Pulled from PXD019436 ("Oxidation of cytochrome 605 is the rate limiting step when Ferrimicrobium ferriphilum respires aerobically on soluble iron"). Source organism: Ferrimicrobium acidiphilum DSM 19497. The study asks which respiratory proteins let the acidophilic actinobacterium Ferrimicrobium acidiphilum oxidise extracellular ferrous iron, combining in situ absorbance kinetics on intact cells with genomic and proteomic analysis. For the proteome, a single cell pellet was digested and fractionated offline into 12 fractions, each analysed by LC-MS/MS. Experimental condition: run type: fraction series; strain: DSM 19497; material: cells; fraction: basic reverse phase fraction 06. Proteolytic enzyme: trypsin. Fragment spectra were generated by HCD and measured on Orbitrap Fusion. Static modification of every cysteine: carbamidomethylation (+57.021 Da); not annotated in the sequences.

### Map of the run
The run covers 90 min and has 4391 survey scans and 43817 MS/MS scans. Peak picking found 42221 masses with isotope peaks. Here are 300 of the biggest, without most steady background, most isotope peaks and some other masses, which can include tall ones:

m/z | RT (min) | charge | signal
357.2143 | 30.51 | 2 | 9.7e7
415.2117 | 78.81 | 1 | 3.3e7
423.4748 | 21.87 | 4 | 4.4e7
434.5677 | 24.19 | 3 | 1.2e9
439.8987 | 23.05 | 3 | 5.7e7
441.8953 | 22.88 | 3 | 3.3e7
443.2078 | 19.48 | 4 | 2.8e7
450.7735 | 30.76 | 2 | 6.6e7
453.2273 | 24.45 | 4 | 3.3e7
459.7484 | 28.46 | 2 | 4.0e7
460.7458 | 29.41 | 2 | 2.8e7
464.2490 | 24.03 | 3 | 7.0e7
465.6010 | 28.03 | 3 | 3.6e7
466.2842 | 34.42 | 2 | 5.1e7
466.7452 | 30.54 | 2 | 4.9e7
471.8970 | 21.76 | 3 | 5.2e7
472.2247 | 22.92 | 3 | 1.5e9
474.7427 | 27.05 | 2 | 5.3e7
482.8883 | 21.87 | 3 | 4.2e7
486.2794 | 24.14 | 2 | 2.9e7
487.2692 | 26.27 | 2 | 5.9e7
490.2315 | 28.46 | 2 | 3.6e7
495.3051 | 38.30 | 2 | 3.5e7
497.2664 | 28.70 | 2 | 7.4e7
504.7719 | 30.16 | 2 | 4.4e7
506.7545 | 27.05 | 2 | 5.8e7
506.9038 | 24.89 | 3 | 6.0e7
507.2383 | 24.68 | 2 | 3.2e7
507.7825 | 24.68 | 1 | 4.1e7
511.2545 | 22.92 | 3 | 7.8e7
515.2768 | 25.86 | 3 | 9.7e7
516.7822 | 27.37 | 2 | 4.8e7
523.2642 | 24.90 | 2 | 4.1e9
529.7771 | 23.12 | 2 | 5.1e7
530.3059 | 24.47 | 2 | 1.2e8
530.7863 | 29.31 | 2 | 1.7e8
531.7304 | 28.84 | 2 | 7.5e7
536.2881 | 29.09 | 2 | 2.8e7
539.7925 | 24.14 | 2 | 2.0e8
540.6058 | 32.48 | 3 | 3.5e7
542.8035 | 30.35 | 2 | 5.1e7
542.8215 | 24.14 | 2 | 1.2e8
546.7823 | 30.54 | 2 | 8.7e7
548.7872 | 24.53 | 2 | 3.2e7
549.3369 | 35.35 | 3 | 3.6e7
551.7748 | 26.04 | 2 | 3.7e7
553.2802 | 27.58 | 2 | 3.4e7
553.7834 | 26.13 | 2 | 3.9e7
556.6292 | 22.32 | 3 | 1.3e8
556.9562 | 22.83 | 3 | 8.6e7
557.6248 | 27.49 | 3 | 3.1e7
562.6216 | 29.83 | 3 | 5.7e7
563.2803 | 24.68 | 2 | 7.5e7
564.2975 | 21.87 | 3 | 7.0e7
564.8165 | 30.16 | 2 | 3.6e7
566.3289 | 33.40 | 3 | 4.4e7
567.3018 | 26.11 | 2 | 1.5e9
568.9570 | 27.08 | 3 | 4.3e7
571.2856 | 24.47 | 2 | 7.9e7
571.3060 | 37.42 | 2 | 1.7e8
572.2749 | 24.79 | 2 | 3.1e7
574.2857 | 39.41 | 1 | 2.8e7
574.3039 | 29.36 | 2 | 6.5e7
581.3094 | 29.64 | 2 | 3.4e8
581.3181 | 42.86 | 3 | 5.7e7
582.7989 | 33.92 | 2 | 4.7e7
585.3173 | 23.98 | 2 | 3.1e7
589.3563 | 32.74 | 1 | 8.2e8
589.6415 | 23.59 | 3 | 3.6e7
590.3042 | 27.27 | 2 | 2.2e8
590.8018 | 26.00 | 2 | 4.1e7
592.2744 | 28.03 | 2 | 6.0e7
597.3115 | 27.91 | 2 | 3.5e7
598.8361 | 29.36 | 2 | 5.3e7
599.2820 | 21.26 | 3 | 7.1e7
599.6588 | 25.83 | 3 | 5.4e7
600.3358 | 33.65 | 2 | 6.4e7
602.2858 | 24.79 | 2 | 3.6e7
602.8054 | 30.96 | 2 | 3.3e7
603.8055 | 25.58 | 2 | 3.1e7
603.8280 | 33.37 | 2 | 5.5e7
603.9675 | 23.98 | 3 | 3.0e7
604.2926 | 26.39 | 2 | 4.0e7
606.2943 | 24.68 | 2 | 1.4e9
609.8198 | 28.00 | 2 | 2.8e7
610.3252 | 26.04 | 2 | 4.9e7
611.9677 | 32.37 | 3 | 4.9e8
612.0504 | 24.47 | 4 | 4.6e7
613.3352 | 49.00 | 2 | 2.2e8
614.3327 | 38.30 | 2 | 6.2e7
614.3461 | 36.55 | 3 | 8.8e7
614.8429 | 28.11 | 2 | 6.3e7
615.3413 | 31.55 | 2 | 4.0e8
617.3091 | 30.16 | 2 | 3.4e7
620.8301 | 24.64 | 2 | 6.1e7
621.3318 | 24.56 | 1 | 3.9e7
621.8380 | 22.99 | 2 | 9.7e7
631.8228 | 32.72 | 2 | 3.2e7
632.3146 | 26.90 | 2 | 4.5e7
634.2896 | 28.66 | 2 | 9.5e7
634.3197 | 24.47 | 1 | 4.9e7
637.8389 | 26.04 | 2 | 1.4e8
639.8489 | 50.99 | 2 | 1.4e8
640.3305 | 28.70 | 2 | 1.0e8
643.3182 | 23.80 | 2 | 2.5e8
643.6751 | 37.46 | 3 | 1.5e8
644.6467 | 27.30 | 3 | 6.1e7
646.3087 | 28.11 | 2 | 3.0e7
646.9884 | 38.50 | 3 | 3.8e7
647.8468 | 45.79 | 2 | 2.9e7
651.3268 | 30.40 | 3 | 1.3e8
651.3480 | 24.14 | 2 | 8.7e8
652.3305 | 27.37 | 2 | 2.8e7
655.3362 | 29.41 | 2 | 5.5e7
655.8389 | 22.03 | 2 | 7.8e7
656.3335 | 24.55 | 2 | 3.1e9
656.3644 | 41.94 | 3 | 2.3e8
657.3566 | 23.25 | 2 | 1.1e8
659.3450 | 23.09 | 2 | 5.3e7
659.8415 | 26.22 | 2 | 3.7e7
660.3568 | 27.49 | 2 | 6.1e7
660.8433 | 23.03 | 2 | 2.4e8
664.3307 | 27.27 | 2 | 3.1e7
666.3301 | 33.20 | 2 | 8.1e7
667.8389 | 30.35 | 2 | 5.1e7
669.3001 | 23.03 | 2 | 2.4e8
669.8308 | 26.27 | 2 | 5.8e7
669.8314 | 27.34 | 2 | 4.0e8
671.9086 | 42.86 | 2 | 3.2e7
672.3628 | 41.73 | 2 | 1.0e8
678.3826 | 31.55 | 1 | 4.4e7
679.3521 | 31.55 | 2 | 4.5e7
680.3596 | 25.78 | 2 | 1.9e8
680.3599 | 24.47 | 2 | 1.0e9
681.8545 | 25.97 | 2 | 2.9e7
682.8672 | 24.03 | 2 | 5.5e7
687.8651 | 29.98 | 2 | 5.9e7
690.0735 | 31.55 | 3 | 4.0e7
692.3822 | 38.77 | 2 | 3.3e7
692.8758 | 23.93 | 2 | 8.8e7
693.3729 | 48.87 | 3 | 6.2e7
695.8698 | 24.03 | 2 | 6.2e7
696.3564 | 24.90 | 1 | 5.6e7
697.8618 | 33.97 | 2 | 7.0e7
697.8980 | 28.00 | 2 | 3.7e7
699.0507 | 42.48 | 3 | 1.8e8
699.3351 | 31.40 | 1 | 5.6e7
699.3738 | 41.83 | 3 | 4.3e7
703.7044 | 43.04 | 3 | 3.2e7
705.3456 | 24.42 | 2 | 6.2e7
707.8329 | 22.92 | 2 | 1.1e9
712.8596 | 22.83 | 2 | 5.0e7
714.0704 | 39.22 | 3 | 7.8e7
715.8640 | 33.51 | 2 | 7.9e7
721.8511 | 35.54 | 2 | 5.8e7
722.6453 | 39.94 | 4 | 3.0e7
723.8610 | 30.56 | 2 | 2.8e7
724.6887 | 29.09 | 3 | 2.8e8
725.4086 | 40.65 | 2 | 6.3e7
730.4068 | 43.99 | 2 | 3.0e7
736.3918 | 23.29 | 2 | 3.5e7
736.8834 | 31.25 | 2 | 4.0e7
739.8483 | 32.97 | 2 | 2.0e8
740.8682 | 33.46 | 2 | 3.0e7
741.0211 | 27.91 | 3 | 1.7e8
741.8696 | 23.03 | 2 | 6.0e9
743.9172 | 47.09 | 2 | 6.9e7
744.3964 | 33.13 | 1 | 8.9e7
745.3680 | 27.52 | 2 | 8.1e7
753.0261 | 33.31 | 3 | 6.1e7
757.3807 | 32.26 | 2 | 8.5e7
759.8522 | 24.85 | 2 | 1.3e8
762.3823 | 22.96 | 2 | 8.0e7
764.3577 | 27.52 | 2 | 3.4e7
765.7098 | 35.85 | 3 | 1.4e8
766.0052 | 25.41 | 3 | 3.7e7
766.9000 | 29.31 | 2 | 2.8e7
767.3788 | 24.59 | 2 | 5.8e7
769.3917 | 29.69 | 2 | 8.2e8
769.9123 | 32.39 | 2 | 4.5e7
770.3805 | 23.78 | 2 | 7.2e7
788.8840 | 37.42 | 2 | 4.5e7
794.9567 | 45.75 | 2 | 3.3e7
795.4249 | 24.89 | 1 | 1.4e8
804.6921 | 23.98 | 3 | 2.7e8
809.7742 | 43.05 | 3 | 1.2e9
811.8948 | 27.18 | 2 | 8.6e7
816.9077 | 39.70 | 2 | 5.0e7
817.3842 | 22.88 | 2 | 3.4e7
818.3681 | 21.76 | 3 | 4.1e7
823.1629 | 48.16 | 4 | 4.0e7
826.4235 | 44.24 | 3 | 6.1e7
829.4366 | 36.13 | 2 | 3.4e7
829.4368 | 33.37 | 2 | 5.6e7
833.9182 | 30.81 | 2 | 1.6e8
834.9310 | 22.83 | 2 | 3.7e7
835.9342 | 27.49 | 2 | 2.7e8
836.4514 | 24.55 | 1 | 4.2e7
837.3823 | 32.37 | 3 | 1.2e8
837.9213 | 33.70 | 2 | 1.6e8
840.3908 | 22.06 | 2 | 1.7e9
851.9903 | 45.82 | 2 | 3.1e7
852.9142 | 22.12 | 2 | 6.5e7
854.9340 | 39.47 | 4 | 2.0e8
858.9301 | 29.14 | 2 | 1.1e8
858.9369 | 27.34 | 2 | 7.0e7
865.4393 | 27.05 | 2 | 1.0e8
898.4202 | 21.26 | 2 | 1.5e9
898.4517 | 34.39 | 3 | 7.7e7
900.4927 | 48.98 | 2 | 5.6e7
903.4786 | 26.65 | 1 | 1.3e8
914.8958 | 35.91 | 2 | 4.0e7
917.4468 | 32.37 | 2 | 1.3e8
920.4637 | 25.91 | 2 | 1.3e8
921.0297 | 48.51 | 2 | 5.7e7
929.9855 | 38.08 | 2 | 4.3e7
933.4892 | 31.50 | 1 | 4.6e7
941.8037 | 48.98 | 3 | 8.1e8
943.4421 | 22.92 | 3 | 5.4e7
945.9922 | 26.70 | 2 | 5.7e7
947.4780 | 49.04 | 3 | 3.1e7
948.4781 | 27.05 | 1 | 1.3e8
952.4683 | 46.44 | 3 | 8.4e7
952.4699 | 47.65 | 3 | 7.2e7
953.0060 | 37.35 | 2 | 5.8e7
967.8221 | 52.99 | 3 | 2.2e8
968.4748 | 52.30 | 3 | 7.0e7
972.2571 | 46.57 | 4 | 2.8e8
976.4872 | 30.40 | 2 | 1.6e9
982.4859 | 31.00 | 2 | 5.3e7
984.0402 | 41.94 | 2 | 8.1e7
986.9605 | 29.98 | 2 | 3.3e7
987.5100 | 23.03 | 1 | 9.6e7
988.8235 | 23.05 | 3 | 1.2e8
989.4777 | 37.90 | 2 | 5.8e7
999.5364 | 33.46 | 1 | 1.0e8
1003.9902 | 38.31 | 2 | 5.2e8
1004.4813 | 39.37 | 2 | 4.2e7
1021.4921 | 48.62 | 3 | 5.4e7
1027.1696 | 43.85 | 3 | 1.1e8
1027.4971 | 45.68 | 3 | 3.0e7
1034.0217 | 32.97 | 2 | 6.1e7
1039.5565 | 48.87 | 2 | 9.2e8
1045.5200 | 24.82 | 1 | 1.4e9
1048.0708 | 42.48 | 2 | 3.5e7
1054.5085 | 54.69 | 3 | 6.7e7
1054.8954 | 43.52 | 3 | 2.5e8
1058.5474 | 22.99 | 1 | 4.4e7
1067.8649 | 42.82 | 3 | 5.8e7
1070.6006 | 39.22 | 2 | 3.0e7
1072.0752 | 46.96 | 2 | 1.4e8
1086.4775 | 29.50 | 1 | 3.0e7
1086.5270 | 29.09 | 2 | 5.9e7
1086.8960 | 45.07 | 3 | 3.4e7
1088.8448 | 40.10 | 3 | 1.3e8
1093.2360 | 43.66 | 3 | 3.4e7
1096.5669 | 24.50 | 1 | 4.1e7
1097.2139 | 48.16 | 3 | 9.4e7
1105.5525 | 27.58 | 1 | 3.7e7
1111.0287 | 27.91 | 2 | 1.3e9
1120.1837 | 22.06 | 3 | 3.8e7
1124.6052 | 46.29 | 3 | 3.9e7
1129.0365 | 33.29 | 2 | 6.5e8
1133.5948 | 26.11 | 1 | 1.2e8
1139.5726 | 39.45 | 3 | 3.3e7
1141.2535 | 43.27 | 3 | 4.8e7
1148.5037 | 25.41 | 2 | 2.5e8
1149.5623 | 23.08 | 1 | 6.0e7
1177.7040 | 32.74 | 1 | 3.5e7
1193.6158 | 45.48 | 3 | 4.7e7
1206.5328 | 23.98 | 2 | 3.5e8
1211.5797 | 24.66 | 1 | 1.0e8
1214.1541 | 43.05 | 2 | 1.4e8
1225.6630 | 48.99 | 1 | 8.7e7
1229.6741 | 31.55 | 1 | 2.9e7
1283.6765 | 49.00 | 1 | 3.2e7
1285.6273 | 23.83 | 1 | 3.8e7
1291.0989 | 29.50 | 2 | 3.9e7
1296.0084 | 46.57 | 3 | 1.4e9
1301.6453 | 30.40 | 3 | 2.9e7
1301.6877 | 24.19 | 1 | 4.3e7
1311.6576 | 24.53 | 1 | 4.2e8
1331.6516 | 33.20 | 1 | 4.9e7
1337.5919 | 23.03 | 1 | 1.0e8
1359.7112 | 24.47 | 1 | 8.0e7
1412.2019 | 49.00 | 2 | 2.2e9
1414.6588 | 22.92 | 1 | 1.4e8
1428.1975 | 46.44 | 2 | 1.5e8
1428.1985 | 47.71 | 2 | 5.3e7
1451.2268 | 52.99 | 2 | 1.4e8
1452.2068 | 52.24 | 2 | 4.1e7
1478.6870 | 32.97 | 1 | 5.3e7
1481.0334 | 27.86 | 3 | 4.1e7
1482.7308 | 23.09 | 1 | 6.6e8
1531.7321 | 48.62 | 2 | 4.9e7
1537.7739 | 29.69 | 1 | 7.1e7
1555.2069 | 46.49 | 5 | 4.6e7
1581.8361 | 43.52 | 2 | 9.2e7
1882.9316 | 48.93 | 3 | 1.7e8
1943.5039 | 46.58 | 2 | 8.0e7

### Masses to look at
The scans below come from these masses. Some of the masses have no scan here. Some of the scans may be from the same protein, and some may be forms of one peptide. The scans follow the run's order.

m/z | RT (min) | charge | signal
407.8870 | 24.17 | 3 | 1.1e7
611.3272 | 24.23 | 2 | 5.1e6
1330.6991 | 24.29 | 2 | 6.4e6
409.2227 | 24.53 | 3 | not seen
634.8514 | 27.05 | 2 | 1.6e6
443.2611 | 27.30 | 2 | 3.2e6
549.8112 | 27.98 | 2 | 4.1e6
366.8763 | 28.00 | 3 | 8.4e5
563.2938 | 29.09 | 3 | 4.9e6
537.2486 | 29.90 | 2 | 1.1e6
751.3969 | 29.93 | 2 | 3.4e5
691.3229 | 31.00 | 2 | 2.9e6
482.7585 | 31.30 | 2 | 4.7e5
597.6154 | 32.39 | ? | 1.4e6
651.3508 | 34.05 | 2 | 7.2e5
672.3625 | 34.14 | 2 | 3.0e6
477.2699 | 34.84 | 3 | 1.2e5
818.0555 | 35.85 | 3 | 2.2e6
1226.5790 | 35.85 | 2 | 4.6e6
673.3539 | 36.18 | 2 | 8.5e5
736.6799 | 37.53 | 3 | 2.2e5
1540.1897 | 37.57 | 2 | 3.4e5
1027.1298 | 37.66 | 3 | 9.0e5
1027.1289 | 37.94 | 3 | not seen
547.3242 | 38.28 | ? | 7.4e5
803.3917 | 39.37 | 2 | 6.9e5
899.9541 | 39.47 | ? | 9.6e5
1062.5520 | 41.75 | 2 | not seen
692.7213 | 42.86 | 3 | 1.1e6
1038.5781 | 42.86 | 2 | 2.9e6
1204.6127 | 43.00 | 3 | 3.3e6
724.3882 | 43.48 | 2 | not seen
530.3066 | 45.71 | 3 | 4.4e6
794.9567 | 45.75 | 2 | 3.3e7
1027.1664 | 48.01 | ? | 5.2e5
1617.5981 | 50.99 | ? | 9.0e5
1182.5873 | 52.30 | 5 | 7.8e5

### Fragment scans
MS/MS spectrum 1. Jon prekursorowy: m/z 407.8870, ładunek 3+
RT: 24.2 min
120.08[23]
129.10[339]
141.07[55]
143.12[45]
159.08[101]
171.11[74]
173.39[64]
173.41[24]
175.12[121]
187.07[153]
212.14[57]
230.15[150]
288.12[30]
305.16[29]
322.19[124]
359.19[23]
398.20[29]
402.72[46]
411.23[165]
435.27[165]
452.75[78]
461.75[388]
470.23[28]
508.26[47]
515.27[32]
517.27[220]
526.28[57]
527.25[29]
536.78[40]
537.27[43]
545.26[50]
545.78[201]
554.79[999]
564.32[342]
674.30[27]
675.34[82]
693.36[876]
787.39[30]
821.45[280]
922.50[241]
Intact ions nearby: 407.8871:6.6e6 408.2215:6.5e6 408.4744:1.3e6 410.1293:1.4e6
Peak identities: 120.08 = immonium F, 143.12 = a2+, 159.08 = int. GE-CO, 171.11 = b2+, 175.12 = y1+, 187.07 = int. GE, 212.14 = int. TK-H2O, 230.15 = int. TK, 288.12 = int. GET, 305.16 = y2-NH3+, 322.19 = y2+, 359.19 = int. ETK, 402.72 = y6-NH3++, 411.23 = y6++, 435.27 = y3+, 452.75 = y7-H2O++, 461.75 = y7++, 515.27 = b9-H2O++, 517.27 = y8-H2O++, 526.28 = y8++, 545.78 = y9-H2O++, 554.79 = y9++, 564.32 = y4+, 675.34 = y5-H2O+, 693.36 = y5+, 787.39 = b7+, 821.45 = y6+, 922.50 = y7+
Top hit: LGETKEELFR (99%)

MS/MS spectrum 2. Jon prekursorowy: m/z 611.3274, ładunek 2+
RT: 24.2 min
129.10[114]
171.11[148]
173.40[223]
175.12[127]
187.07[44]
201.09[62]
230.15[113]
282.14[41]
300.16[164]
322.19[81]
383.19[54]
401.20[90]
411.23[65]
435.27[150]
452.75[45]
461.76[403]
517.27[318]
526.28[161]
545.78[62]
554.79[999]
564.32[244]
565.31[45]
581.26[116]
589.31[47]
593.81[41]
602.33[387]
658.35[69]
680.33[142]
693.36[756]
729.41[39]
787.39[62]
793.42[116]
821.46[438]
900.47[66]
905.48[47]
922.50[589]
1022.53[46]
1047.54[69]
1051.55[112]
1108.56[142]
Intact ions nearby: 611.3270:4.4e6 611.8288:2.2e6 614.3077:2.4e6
Same neutral mass as scan 1, at another charge and at about the same time. The peaks in common include scan 1's y4+, y5+, y6+, y6++, y7+, y7++, y8++ and y9++.
Peak identities: 171.11 = b2+, 175.12 = y1+, 187.07 = int. GE, 230.15 = int. TK, 282.14 = b3-H2O+, 300.16 = b3+, 322.19 = y2+, 383.19 = b4-H2O+, 401.20 = b4+, 411.23 = y6++, 435.27 = y3+, 452.75 = y7-H2O++, 461.76 = y7++, 517.27 = y8-H2O++, 526.28 = y8++, 545.78 = y9-H2O++, 554.79 = y9++, 564.32 = y4+, 602.33 = parent-H2O++, 658.35 = b6+, 693.36 = y5+, 787.39 = b7+, 821.46 = y6+, 900.47 = b8+, 905.48 = y7-NH3+, 922.50 = y7+, 1047.54 = b9+, 1051.55 = y8+, 1108.56 = y9+
Top hit: LGETKEELFR (99%)

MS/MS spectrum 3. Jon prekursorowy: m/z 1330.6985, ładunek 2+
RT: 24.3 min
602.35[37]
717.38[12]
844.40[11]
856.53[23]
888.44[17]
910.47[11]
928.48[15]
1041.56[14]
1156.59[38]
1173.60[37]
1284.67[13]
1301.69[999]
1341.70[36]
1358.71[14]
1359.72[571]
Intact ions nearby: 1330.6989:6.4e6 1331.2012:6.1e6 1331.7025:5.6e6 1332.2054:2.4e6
Peak identities: no ion series assigned
Top hit: unknown

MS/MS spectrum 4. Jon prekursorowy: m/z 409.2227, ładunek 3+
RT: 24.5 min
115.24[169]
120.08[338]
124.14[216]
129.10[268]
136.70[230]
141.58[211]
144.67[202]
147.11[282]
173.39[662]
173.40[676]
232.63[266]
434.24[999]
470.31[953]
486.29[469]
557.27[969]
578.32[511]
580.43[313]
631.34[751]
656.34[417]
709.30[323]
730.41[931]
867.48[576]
Peak identities: 434.24 = y7++, 631.34 = y5+, 730.41 = y6+, 867.48 = y7+
Top hit: ASSLHVDEVIR (90%)

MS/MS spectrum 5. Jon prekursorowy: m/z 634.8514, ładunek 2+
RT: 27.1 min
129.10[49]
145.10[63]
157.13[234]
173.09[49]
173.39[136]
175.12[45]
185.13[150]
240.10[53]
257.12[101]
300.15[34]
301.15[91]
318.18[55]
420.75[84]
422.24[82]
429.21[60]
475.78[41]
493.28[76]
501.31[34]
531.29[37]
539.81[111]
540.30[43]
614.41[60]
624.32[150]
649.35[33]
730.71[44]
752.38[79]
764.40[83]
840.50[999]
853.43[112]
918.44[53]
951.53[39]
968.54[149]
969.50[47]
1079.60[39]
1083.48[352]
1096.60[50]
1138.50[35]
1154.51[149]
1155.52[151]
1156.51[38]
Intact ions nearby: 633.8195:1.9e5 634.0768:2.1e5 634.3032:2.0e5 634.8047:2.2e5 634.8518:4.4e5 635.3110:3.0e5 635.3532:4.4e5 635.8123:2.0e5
Peak identities: 145.10 = a2+, 173.09 = b2+, 175.12 = y1+, 257.12 = int. QQ, 301.15 = b3+, 420.75 = y7++, 429.21 = b4+, 475.78 = y8-H2O++, 501.31 = y4+, 539.81 = y9-H2O++, 540.30 = y9-NH3++, 614.41 = y5+, 840.50 = y7+, 951.53 = y8-NH3+, 968.54 = y8+
Top hit: TAQQPELNIVR (99%)

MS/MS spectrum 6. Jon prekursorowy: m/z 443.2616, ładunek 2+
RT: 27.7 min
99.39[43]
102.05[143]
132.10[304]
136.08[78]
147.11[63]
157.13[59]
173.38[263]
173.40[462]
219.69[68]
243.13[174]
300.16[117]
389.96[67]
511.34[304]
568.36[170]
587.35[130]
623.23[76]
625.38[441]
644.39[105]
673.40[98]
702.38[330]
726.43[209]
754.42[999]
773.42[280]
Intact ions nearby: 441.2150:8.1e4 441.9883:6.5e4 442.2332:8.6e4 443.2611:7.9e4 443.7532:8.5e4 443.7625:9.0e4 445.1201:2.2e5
Peak identities: 102.05 = immonium E, 132.10 = y1+, 243.13 = y2-H2O+, 300.16 = y3-H2O+, 511.34 = b5+, 568.36 = b6+, 625.38 = b7+, 726.43 = a8+, 754.42 = b8+
Top hit: RVAALGGEL (99%)

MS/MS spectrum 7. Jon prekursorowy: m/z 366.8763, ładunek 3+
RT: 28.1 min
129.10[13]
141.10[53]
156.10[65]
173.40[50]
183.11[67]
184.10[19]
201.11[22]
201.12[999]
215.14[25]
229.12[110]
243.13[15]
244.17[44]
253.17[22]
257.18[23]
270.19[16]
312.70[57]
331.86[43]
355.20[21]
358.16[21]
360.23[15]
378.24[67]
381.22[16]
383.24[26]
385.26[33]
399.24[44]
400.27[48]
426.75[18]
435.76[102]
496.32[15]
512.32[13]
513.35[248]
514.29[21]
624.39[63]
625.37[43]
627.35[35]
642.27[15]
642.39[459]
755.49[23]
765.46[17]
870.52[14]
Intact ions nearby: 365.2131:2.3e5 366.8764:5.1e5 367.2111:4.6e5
Peak identities: 129.10 = y1-H2O+, 201.12 = a2+, 215.14 = int. LE-CO, 229.12 = b2+, 243.13 = int. LE, 244.17 = y2+, 257.18 = y4++, 270.19 = int. LR, 312.70 = y5-H2O++, 358.16 = int. DLE, 378.24 = y6++, 381.22 = int. ELR-H2O, 383.24 = y3-NH3+, 399.24 = int. ELR, 400.27 = y3+, 426.75 = y7-H2O++, 435.76 = y7++, 496.32 = y4-NH3+, 512.32 = int. LELR, 513.35 = y4+, 624.39 = y5-H2O+, 642.39 = y5+, 755.49 = y6+
Top hit: DIDLELRPK (99%)

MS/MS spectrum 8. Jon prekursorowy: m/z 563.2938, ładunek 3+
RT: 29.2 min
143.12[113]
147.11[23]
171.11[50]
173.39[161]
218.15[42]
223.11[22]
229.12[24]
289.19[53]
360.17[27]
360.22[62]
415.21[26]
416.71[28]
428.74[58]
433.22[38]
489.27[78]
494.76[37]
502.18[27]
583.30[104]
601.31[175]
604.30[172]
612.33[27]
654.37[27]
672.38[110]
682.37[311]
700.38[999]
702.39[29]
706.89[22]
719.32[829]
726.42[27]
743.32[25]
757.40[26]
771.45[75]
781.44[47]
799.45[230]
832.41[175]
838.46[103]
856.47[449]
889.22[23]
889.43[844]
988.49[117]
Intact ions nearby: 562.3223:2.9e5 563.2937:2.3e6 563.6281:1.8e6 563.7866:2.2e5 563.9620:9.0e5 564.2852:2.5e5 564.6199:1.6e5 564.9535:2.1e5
Peak identities: 143.12 = int. AV-CO, 147.11 = y1+, 171.11 = int. AV, 218.15 = y2+, 229.12 = int. LD, 289.19 = y3+, 360.17 = y7++, 360.22 = y4+, 415.21 = b3-H2O+, 416.71 = y8++, 428.74 = b8++, 433.22 = b3+, 489.27 = y5+, 494.76 = y10++, 583.30 = b5-H2O+, 601.31 = b5+, 604.30 = y6+, 672.38 = a6+, 682.37 = b6-H2O+, 700.38 = b6+, 719.32 = y7+, 771.45 = a7+, 781.44 = b7-H2O+, 799.45 = b7+, 832.41 = y8+, 838.46 = b8-H2O+, 856.47 = b8+, 889.43 = y9+, 988.49 = y10+
Top hit: EFRPAVVGLDDEAAAK (99%)

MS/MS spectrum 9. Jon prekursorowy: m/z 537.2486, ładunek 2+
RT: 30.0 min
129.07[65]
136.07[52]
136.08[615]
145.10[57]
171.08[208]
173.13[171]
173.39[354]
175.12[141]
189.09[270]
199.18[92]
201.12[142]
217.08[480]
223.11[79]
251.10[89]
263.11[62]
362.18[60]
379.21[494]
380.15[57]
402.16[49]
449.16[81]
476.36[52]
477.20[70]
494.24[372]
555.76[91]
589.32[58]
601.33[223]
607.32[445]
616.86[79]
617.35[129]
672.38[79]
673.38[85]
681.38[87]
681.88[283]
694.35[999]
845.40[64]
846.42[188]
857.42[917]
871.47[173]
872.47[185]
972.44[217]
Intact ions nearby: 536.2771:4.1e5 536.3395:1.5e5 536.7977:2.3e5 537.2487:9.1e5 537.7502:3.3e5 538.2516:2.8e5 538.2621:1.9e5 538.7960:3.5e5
Peak identities: 136.08 = immonium Y, 173.13 = int. SI-CO, 175.12 = y1+, 189.09 = a2+, 201.12 = int. SI, 217.08 = b2+, 223.11 = int. YS-CO, 251.10 = int. YS, 362.18 = y3-NH3+, 379.21 = y3+, 380.15 = b3+, 494.24 = y4+, 607.32 = y5+, 694.35 = y6+, 857.42 = y7+, 972.44 = y8+
Top hit: TDYSIDGFR (99%)

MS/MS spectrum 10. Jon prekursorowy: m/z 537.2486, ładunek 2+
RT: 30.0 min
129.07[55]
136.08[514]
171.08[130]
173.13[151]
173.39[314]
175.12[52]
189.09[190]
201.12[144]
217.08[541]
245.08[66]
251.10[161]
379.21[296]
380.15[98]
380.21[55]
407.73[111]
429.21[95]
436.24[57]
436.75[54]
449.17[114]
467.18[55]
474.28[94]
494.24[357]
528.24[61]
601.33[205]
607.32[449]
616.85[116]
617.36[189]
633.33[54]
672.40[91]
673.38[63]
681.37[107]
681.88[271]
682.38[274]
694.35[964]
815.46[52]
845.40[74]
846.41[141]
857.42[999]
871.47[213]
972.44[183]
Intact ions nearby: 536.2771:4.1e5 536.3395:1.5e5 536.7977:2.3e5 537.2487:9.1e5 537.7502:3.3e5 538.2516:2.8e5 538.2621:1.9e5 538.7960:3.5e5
The same precursor as scan 9 and at about the same time. The peaks in common include that scan's b3+, y1+, y3+, y4+, y5+, y6+, y7+ and y8+.
Peak identities: 136.08 = immonium Y, 173.13 = int. SI-CO, 175.12 = y1+, 189.09 = a2+, 201.12 = int. SI, 217.08 = b2+, 251.10 = int. YS, 379.21 = y3+, 380.15 = b3+, 429.21 = y7++, 449.17 = b4-H2O+, 467.18 = b4+, 494.24 = y4+, 607.32 = y5+, 694.35 = y6+, 857.42 = y7+, 972.44 = y8+
Top hit: TDYSIDGFR (99%)

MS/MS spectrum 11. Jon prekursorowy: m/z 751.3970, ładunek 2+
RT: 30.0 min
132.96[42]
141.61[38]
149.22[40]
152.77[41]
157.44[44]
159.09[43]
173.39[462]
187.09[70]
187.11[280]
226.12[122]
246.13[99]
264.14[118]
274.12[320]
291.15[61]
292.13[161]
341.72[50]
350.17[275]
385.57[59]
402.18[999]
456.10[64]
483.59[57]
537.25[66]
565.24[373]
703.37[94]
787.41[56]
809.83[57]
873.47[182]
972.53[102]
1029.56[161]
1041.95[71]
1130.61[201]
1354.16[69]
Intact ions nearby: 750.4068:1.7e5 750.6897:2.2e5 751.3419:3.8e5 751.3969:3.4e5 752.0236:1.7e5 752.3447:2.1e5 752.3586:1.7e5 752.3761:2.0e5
Peak identities: 226.12 = b3-H2O+, 703.37 = y6+, 873.47 = y8+, 972.53 = y9+, 1029.56 = y10+, 1130.61 = y11+
Top hit: GSVQTGVGLAEDLQK (90%)

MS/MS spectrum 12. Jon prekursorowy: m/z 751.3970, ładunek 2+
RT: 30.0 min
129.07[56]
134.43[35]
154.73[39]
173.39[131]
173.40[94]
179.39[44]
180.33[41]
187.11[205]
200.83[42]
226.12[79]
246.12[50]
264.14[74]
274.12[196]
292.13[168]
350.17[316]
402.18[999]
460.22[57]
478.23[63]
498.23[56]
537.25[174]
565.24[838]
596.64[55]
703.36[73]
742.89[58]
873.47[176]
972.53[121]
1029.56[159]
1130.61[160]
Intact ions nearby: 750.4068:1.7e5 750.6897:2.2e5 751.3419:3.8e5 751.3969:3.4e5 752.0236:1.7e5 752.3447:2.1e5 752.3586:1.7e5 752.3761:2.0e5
Same precursor as scan 11 and at about the same time. Recurring here: scan 11's y6+, y8+, y9+, y10+ and y11+.
Peak identities: 226.12 = b3-H2O+, 703.36 = y6+, 742.89 = parent-NH3++, 873.47 = y8+, 972.53 = y9+, 1029.56 = y10+, 1130.61 = y11+
Top hit: GSVQTGVGLAEDLQK (90%)

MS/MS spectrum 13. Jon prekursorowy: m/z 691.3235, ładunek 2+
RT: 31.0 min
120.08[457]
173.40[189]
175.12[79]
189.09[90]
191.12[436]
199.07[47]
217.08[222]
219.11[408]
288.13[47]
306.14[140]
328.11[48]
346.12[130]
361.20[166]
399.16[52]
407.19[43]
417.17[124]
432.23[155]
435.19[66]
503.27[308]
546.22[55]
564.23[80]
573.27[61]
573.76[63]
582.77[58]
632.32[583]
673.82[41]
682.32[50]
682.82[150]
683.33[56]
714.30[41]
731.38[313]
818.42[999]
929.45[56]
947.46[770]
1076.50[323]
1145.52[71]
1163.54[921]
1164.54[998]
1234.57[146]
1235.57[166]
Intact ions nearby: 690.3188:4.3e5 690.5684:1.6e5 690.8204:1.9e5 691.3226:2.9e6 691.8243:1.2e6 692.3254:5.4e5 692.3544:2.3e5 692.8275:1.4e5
Peak identities: 120.08 = immonium F, 175.12 = y1+, 189.09 = int. SE-CO, 191.12 = a2+, 199.07 = int. SE-H2O, 217.08 = int. SE, 219.11 = b2+, 288.13 = b3-H2O+, 306.14 = b3+, 328.11 = int. SEE-H2O, 346.12 = int. SEE, 361.20 = y2+, 407.19 = a4+, 417.17 = b4-H2O+, 432.23 = y3+, 435.19 = b4+, 503.27 = y4+, 546.22 = b5-H2O+, 564.23 = b5+, 573.27 = y10-H2O++, 573.76 = y10-H2O++ isotope, 632.32 = y5+, 682.32 = parent-H2O++, 731.38 = y6+, 818.42 = y7+, 929.45 = y8-H2O+, 947.46 = y8+, 1076.50 = y9+, 1145.52 = y10-H2O+, 1163.54 = y10+, 1164.54 = y10+ isotope, 1234.57 = y11+, 1235.57 = y11+ isotope
Top hit: FASEESVEAAWR (99%)

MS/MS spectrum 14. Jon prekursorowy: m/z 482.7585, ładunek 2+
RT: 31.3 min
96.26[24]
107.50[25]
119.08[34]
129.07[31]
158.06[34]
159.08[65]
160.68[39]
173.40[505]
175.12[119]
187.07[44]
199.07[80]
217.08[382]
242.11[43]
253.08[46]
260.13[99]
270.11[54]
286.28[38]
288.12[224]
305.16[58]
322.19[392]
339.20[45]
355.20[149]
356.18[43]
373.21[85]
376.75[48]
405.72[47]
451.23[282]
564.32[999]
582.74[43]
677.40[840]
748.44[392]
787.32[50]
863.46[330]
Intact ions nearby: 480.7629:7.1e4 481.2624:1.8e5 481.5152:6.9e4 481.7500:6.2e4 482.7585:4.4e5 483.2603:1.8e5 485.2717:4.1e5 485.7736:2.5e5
Peak identities: 159.08 = int. N(+0.98)A-CO, 175.12 = y1+, 187.07 = int. N(+0.98)A, 199.07 = b2-H2O+, 217.08 = b2+, 260.13 = a3+, 270.11 = b3-H2O+, 288.12 = b3+, 305.16 = y2-NH3+, 322.19 = y2+, 339.20 = y5++, 451.23 = y3+, 564.32 = y4+, 677.40 = y5+, 748.44 = y6+, 863.46 = y7+
Top hit: TN(+0.98)AIIEFR (99%)

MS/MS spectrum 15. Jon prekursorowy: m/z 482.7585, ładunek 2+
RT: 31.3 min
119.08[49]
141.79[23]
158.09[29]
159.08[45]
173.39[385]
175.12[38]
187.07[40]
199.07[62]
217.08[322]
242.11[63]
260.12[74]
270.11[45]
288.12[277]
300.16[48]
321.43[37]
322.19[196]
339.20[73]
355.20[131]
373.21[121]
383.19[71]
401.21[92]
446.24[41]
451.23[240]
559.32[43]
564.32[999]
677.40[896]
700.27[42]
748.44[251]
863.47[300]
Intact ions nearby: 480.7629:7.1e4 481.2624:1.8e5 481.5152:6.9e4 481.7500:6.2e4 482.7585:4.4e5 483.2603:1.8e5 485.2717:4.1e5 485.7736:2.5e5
The same precursor as scan 14 and at about the same time. Recurring here: that scan's y1+, y2+, y3+, y4+, y5+, y5++, y6+ and y7+.
Peak identities: 158.09 = y1-NH3+, 159.08 = int. N(+0.98)A-CO, 175.12 = y1+, 187.07 = int. N(+0.98)A, 199.07 = b2-H2O+, 217.08 = b2+, 260.12 = a3+, 270.11 = b3-H2O+, 288.12 = b3+, 300.16 = int. N(+0.98)AI, 322.19 = y2+, 339.20 = y5++, 373.21 = a4+, 383.19 = b4-H2O+, 401.21 = b4+, 451.23 = y3+, 564.32 = y4+, 677.40 = y5+, 748.44 = y6+, 863.47 = y7+
Top hit: TN(+0.98)AIIEFR (99%)

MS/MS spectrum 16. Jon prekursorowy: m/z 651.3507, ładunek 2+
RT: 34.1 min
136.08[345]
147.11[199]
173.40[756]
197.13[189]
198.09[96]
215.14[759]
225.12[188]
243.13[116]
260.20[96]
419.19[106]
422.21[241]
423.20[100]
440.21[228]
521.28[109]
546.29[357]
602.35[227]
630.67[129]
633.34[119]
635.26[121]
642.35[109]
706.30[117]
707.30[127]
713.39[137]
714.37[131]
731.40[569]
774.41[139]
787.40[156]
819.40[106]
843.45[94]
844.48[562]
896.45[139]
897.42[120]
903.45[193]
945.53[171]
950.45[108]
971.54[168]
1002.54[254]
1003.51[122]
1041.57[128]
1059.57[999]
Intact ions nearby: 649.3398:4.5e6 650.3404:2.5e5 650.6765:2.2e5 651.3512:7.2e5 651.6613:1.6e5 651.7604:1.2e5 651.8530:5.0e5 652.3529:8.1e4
Peak identities: 147.11 = y1+, 215.14 = a2+, 225.12 = b2-H2O+, 243.13 = b2+, 260.20 = y2+, 440.21 = b5-H2O+, 521.28 = y10-H2O++, 602.35 = y5+, 642.35 = parent-H2O++, 713.39 = y6-H2O+, 714.37 = y6-NH3+, 731.40 = y6+, 844.48 = y7+, 945.53 = y8+, 1002.54 = y9+, 1041.57 = y10-H2O+, 1059.57 = y10+
Top hit: ELGGTLQ(+0.98)NDILK (90%) / ELGGTLQN(+0.98)DILK (10%)
The peaks do not settle the modification site.

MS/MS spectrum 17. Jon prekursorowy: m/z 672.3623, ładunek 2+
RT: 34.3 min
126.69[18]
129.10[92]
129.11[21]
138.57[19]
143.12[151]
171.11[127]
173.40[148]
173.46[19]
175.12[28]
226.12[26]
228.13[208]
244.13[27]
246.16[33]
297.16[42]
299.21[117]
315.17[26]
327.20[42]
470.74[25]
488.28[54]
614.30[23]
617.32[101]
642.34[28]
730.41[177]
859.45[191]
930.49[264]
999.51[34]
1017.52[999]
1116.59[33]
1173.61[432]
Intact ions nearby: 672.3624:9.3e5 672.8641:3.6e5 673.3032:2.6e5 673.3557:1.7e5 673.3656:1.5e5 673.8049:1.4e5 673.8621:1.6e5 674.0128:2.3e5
Peak identities: 143.12 = a2+, 171.11 = b2+, 175.12 = y1+, 226.12 = int. GVS-H2O, 228.13 = b3+, 244.13 = int. GVS, 246.16 = y2+, 299.21 = a4+, 315.17 = int. GVSA, 327.20 = b4+, 488.28 = y4+, 617.32 = y5+, 730.41 = y6+, 859.45 = y7+, 930.49 = y8+, 999.51 = y9-H2O+, 1017.52 = y9+, 1116.59 = y10+, 1173.61 = y11+
Top hit: AVGVSAELEEIAR (99%)

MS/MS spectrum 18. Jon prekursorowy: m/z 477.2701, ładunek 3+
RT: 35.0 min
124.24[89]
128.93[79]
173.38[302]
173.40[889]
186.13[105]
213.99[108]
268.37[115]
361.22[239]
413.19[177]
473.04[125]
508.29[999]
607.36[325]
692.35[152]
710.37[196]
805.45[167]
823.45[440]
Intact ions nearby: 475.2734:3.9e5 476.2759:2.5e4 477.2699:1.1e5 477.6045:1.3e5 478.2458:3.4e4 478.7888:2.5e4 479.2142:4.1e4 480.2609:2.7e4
Peak identities: 361.22 = y3+, 413.19 = b4+, 508.29 = y4+, 607.36 = y5+, 692.35 = b7-H2O+, 710.37 = b7+, 823.45 = b8+
Top hit: GFAHPVTLVFSVR (90%)

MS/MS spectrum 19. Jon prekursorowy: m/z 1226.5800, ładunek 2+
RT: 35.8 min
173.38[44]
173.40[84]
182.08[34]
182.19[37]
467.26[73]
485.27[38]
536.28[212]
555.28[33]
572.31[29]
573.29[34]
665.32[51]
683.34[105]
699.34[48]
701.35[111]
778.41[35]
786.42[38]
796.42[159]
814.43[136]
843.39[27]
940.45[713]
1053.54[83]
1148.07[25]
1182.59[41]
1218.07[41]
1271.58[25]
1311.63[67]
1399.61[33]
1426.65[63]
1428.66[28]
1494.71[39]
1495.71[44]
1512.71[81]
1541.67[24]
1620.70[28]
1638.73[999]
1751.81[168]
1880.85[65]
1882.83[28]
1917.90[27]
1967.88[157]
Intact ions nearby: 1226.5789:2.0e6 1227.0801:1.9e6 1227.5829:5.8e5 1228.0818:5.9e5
Peak identities: 467.26 = b6-H2O+, 485.27 = b6+, 536.28 = y4+, 572.31 = b7+, 683.34 = b8-H2O+, 699.34 = y5+, 701.35 = b8+, 796.42 = b9-H2O+, 814.43 = b9+, 843.39 = y7+, 940.45 = y8+, 1053.54 = y9+, 1182.59 = y10+, 1218.07 = parent-NH3++, 1311.63 = y11+, 1399.61 = b14+, 1426.65 = y12+, 1494.71 = b15-H2O+, 1495.71 = b15-H2O+ isotope, 1512.71 = b15+, 1541.67 = y13+, 1620.70 = y14-H2O+, 1638.73 = y14+, 1751.81 = y15+, 1880.85 = y16+, 1967.88 = y17+
Top hit: GAIGSVSELPDDEELPGSYPYTR (99%)

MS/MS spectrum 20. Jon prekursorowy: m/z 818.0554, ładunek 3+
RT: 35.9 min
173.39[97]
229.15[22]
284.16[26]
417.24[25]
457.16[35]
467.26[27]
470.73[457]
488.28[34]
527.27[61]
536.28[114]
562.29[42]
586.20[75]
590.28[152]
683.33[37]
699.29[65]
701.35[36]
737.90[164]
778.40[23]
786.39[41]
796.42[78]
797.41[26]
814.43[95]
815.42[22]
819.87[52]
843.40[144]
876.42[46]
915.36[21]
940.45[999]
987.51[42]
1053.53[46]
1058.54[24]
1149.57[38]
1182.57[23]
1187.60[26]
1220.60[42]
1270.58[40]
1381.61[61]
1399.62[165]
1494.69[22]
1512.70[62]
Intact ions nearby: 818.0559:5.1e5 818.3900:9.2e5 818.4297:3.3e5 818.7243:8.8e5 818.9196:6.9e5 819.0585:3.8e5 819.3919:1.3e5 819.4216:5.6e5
Same neutral mass as scan 19, in a different charge state and at about the same time. Recurring here: scan 19's b9+, b14+, b15+, y4+, y7+, y8+, y9+ and y10+.
Peak identities: 457.16 = int. PDDE, 467.26 = b6-H2O+, 470.73 = y8++, 527.27 = y9++, 536.28 = y4+, 586.20 = int. PDDEE, 683.33 = b8-H2O+, 701.35 = b8+, 796.42 = b9-H2O+, 814.43 = b9+, 819.87 = y14++, 843.40 = y7+, 876.42 = y15++, 940.45 = y8+, 1053.53 = y9+, 1182.57 = y10+, 1270.58 = b13+, 1381.61 = b14-H2O+, 1399.62 = b14+, 1494.69 = b15-H2O+, 1512.70 = b15+
Top hit: GAIGSVSELPDDEELPGSYPYTR (90%)

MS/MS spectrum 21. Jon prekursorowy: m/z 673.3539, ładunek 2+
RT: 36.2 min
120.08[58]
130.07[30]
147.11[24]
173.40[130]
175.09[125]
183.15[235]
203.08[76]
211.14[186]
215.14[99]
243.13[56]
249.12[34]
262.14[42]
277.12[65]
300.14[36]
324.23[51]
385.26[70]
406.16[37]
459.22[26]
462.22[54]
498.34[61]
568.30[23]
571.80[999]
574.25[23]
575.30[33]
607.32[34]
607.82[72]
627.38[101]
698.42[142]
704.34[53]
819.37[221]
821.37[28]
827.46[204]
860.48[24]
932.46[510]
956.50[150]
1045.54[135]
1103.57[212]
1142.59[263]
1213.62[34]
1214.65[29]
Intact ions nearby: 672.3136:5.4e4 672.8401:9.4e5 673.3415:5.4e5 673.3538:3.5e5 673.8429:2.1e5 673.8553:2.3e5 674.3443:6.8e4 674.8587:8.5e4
Peak identities: 120.08 = immonium F, 215.14 = a2+, 243.13 = b2+, 324.23 = int. LPL, 385.26 = y3+, 406.16 = int. FEE, 498.34 = y4+, 627.38 = y5+, 698.42 = y6+, 827.46 = y7+, 956.50 = y8+, 1103.57 = y9+
Top hit: EIFEEAELPLR (99%)

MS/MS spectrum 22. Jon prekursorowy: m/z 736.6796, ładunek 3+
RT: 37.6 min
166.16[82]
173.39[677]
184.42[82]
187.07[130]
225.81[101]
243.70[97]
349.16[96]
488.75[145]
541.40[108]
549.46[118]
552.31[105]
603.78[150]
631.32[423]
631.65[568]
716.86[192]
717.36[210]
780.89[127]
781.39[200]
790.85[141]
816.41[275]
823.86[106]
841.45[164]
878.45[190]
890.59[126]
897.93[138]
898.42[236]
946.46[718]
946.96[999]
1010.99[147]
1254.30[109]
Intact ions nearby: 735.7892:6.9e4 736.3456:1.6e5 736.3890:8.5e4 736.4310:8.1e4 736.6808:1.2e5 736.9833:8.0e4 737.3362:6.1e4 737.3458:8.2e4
Peak identities: 187.07 = b2+, 488.75 = y8++, 603.78 = y10++, 631.32 = y16+++, 631.65 = y16+++ isotope, 716.86 = y12++, 717.36 = y12++ isotope, 780.89 = y13++, 781.39 = y13++ isotope, 816.41 = y14++, 897.93 = y15++, 946.46 = y16++, 946.96 = y16++ isotope, 1010.99 = y17++
Top hit: GEEPYAQLIDDVTRDDQSR as its M+1 isotope (90%)

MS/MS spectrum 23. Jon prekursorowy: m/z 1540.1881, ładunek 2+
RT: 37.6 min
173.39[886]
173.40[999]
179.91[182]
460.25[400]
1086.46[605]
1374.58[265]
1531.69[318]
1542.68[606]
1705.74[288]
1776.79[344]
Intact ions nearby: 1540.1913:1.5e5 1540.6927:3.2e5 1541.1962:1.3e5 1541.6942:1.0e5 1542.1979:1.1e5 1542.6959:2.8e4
Peak identities: 460.25 = y4+, 1086.46 = y9+, 1531.69 = parent-NH3++, 1542.68 = y14+, 1705.74 = y15+, 1776.79 = y16+
Top hit: GAGFYIGGVSSGSYAYGTNAICYSESPTSR (60%) / something unlisted (40%)

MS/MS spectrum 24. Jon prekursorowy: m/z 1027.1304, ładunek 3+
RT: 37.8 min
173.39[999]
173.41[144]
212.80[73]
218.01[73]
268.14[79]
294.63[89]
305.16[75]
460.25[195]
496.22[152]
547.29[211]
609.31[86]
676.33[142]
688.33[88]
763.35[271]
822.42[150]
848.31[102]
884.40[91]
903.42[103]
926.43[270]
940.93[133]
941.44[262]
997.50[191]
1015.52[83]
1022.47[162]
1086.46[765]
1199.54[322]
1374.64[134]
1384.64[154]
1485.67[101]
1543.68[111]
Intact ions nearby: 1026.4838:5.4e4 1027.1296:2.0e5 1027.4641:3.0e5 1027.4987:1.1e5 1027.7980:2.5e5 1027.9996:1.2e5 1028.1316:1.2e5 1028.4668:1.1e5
Peak identities: 460.25 = y4+, 496.22 = b5+, 547.29 = y5+, 609.31 = b6+, 676.33 = y6+, 763.35 = y7+, 822.42 = b9+, 926.43 = y8+, 1086.46 = y9+, 1199.54 = y10+, 1374.64 = b15+, 1384.64 = y12+, 1485.67 = y13+
Top hit: GAGFYIGGVSSGSYAYGTNAICYSESPTSR (90%)

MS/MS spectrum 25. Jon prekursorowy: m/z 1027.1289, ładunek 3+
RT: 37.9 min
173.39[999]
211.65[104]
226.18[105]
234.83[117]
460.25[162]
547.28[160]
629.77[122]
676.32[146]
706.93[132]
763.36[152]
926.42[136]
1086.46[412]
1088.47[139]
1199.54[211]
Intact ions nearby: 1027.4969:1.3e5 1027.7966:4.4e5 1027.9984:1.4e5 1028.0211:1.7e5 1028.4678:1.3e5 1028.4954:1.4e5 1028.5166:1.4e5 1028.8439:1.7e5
Same precursor as scan 24 and at about the same time. Shared peaks include scan 24's y4+, y5+, y6+, y7+, y8+, y9+ and y10+.
Peak identities: 460.25 = y4+, 547.28 = y5+, 676.32 = y6+, 763.36 = y7+, 926.42 = y8+, 1086.46 = y9+, 1199.54 = y10+
Top hit: GAGFYIGGVSSGSYAYGTNAICYSESPTSR (60%) / something unlisted (40%)

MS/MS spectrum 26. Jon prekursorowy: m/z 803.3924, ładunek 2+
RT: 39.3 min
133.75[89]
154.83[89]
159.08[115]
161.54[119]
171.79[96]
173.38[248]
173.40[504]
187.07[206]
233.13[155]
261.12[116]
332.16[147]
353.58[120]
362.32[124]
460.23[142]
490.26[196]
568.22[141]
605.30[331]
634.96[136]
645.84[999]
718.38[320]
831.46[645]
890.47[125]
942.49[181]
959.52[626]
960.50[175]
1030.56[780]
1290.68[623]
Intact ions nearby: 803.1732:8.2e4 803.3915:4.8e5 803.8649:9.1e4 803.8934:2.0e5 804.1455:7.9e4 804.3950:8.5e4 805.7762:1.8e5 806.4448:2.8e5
Peak identities: 159.08 = a2+, 187.07 = b2+, 332.16 = int. PYA, 460.23 = int. PYAQ, 490.26 = y4+, 605.30 = y5+, 645.84 = y11++, 718.38 = y6+, 831.46 = y7+, 942.49 = y8-NH3+, 959.52 = y8+, 1030.56 = y9+, 1290.68 = y11+
Top hit: GEEPYAQLIDDVTR (99%)

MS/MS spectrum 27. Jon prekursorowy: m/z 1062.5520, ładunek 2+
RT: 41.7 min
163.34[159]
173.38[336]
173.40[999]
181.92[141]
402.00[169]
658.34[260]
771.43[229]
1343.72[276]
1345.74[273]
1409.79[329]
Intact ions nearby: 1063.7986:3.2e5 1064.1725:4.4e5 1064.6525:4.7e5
Peak identities: 658.34 = y6+, 771.43 = y7+, 1409.79 = y13+
Top hit: ILEDEDPIDTLVIGPEVEK (60%) / something unlisted (40%)

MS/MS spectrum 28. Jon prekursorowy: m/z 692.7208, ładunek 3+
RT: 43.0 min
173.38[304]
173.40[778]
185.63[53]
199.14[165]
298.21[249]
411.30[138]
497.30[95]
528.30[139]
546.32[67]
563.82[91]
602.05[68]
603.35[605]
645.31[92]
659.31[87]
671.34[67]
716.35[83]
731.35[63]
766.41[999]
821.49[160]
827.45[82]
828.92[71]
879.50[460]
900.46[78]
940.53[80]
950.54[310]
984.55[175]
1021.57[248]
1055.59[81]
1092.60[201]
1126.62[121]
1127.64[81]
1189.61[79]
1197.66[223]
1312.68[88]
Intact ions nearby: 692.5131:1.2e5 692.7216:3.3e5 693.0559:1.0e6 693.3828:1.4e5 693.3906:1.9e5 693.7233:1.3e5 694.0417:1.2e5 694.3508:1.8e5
Peak identities: 199.14 = b2+, 298.21 = b3+, 411.30 = b4+, 546.32 = y6+, 603.35 = y7+, 766.41 = y8+, 821.49 = b10+, 879.50 = y9+, 950.54 = y10+, 984.55 = b11+, 1021.57 = y11+, 1055.59 = b12+, 1092.60 = y12+, 1126.62 = b13+, 1197.66 = b14+, 1312.68 = y14+
Top hit: VVVLGAGPAGYAAALYGASAGLK (99%)

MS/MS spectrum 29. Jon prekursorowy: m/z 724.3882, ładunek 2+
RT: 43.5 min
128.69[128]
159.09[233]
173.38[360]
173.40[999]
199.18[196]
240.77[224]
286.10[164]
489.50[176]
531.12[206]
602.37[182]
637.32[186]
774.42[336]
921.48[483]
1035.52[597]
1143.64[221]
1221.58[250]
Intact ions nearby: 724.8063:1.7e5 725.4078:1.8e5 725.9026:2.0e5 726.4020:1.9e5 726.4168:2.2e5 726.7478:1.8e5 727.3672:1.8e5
Peak identities: 159.09 = immonium W, 199.18 = a2+, 774.42 = y7+, 921.48 = y8+, 1035.52 = y9+, 1221.58 = y10+
Top hit: LLWNFGDINSLR (90%)

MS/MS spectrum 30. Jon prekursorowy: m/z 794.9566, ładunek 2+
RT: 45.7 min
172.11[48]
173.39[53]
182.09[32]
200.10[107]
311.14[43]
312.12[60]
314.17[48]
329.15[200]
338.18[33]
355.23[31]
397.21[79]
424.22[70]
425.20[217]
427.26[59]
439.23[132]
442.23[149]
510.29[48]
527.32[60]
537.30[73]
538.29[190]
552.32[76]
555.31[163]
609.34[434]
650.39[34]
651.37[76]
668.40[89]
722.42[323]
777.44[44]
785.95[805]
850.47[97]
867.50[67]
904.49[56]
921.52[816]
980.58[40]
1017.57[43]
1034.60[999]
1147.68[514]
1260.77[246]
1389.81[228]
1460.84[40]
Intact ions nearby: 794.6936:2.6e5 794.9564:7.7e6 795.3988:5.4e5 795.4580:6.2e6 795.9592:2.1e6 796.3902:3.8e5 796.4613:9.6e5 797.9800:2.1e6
Peak identities: 172.11 = a2+, 182.09 = b2-H2O+, 200.10 = b2+, 311.14 = b3-H2O+, 312.12 = b3-NH3+, 314.17 = int. AEL, 329.15 = b3+, 338.18 = y2+, 355.23 = int. LLQ, 424.22 = b4-H2O+, 425.20 = b4-NH3+, 427.26 = int. AELL, 439.23 = y3+, 442.23 = b4+, 527.32 = a5+, 537.30 = b5-H2O+, 538.29 = b5-NH3+, 552.32 = y4+, 555.31 = b5+, 609.34 = y5+, 650.39 = b6-H2O+, 651.37 = b6-NH3+, 668.40 = b6+, 722.42 = y6+, 785.95 = parent-H2O++, 850.47 = b8-NH3+, 867.50 = b8+, 904.49 = y8-NH3+, 921.52 = y8+, 980.58 = b9+, 1017.57 = y9-NH3+, 1034.60 = y9+, 1147.68 = y10+, 1260.77 = y11+, 1389.81 = y12+, 1460.84 = y13+
Top hit: QAELLLQALGLTYR (99%)

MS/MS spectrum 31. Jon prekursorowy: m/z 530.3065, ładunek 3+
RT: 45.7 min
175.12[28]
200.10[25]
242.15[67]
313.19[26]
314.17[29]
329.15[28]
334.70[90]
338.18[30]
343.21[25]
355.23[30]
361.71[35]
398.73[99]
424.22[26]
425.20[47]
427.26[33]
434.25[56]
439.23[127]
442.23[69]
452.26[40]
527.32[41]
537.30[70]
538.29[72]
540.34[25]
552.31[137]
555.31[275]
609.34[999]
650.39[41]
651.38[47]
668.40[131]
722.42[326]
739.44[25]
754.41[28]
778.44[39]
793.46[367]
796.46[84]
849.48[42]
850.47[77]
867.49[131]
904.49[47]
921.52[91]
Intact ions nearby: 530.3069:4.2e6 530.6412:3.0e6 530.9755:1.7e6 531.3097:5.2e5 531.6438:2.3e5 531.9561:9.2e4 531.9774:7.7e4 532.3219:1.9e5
The same neutral mass as scan 30, in a different charge state and at about the same time. Recurring here: scan 30's b6+, b8+, y2+, y3+, y4+, y5+, y6+ and y8+.
Peak identities: 175.12 = y1+, 200.10 = b2+, 242.15 = int. LQ, 313.19 = int. LQA, 314.17 = int. AEL, 329.15 = b3+, 338.18 = y2+, 355.23 = int. LLQ, 361.71 = y6++, 424.22 = b4-H2O+, 425.20 = b4-NH3+, 427.26 = int. AELL, 439.23 = y3+, 442.23 = b4+, 452.26 = y8-H2O++, 527.32 = a5+, 537.30 = b5-H2O+, 538.29 = b5-NH3+, 552.31 = y4+, 555.31 = b5+, 609.34 = y5+, 650.39 = b6-H2O+, 668.40 = b6+, 722.42 = y6+, 778.44 = b7-H2O+, 793.46 = y7+, 796.46 = b7+, 849.48 = b8-H2O+, 850.47 = b8-NH3+, 867.49 = b8+, 904.49 = y8-NH3+, 921.52 = y8+
Top hit: QAELLLQALGLTYR (99%)

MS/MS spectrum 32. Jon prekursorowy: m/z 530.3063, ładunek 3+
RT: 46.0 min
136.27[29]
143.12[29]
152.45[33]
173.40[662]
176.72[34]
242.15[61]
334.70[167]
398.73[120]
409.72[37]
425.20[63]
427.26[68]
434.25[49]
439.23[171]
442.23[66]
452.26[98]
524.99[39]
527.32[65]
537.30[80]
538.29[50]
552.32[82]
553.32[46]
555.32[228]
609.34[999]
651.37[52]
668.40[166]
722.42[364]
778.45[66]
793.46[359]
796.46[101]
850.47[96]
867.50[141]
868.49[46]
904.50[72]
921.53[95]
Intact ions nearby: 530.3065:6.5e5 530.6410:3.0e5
Same precursor as scan 31 and at about the same time. Shared peaks include scan 31's b7+, b8+, y3+, y4+, y5+, y6+, y7+ and y8+.
Peak identities: 242.15 = int. LQ, 425.20 = b4-NH3+, 427.26 = int. AELL, 439.23 = y3+, 442.23 = b4+, 452.26 = y8-H2O++, 527.32 = a5+, 537.30 = b5-H2O+, 538.29 = b5-NH3+, 552.32 = y4+, 555.32 = b5+, 609.34 = y5+, 651.37 = b6-NH3+, 668.40 = b6+, 722.42 = y6+, 778.45 = b7-H2O+, 793.46 = y7+, 796.46 = b7+, 850.47 = b8-NH3+, 867.50 = b8+, 904.50 = y8-NH3+, 921.53 = y8+
Top hit: QAELLLQALGLTYR (99%)

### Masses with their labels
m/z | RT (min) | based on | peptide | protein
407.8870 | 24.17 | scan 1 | LGETKEELFR | rpmC
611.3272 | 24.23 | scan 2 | LGETKEELFR | rpmC
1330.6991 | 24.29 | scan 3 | unknown | -
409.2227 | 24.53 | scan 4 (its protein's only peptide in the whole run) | ASSLHVDEVIR | mshD5 (rests on one peptide)
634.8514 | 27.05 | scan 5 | TAQQPELNIVR | mutB
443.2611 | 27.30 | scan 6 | RVAALGGEL | rpmC
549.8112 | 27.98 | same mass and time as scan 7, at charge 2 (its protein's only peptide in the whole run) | DIDLELRPK | priA2 (rests on one peptide)
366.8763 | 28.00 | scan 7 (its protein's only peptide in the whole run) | DIDLELRPK | priA2 (rests on one peptide)
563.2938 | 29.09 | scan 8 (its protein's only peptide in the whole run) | EFRPAVVGLDDEAAAK | dxr (rests on one peptide)
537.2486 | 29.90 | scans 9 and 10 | TDYSIDGFR | zwf1
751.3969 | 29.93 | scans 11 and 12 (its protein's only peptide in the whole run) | GSVQTGVGLAEDLQK | drrB (rests on one peptide)
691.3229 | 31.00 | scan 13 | FASEESVEAAWR | zwf1
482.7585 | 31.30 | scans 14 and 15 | TN(+0.98)AIIEFR | zwf1
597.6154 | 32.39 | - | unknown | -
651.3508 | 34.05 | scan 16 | ELGGTLQ(+0.98)NDILK (site uncertain) | mutB
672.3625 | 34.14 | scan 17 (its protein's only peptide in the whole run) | AVGVSAELEEIAR | CYTH domain protein (A0A0D8FXK1) (rests on one peptide)
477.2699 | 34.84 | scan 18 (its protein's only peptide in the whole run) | GFAHPVTLVFSVR | benC (rests on one peptide)
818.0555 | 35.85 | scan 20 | GAIGSVSELPDDEELPGSYPYTR | mutB
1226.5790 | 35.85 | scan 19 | GAIGSVSELPDDEELPGSYPYTR | mutB
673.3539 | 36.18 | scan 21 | EIFEEAELPLR | serS
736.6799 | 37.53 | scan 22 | GEEPYAQLIDDVTRDDQSR as its M+1 isotope | zwf1
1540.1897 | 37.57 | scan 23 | GAGFYIGGVSSGSYAYGTNAICYSESPTSR (uncertain) | Uncharacterized protein (A0A0D8FVZ7), if the peptide is right
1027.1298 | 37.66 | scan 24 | GAGFYIGGVSSGSYAYGTNAICYSESPTSR | Uncharacterized protein (A0A0D8FVZ7)
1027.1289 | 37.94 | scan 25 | GAGFYIGGVSSGSYAYGTNAICYSESPTSR (uncertain) | Uncharacterized protein (A0A0D8FVZ7), if the peptide is right
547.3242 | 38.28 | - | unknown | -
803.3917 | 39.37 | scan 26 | GEEPYAQLIDDVTR | zwf1
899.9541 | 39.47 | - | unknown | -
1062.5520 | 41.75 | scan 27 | ILEDEDPIDTLVIGPEVEK (uncertain) | mutB, if the peptide is right
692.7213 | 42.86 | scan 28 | VVVLGAGPAGYAAALYGASAGLK | lpdG
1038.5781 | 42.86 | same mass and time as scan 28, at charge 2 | VVVLGAGPAGYAAALYGASAGLK | lpdG
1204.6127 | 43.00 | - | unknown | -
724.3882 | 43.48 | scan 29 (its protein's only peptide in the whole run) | LLWNFGDINSLR | Choice-of-anchor A domain-containing protein (A0A0D8FRM0) (rests on one peptide)
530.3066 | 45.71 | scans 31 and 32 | QAELLLQALGLTYR | serS
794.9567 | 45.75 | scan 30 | QAELLLQALGLTYR | serS
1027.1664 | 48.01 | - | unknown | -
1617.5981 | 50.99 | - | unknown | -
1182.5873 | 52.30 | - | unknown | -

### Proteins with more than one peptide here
- Scans 1, 2 and 6: 2 peptides of Large ribosomal subunit protein uL29 (rpmC, A0A0D8FWY2). These scans cover residues 19-28 and 62-70 of its 70 residues.
- Scans 5, 16, 19 and 20: 3 peptides of Methylmalonyl-CoA mutase large subunit (mutB, A0A0D8FW88). These scans cover residues 37-59, 178-189 and 325-335 of its 552 residues. Scan 27 may belong here too.
- Scans 9, 10, 13, 14, 15, 22 and 26: 5 peptides of Glucose-6-phosphate 1-dehydrogenase (zwf1, A0A0D8FXE6). These scans cover residues 44-52, 321-328 and 390-420 of its 455 residues.
- Scans 21, 30, 31 and 32: 2 peptides of Serine--tRNA ligase (serS, A0A0D8FR43). These scans cover residues 255-265 and 317-330 of its 447 residues.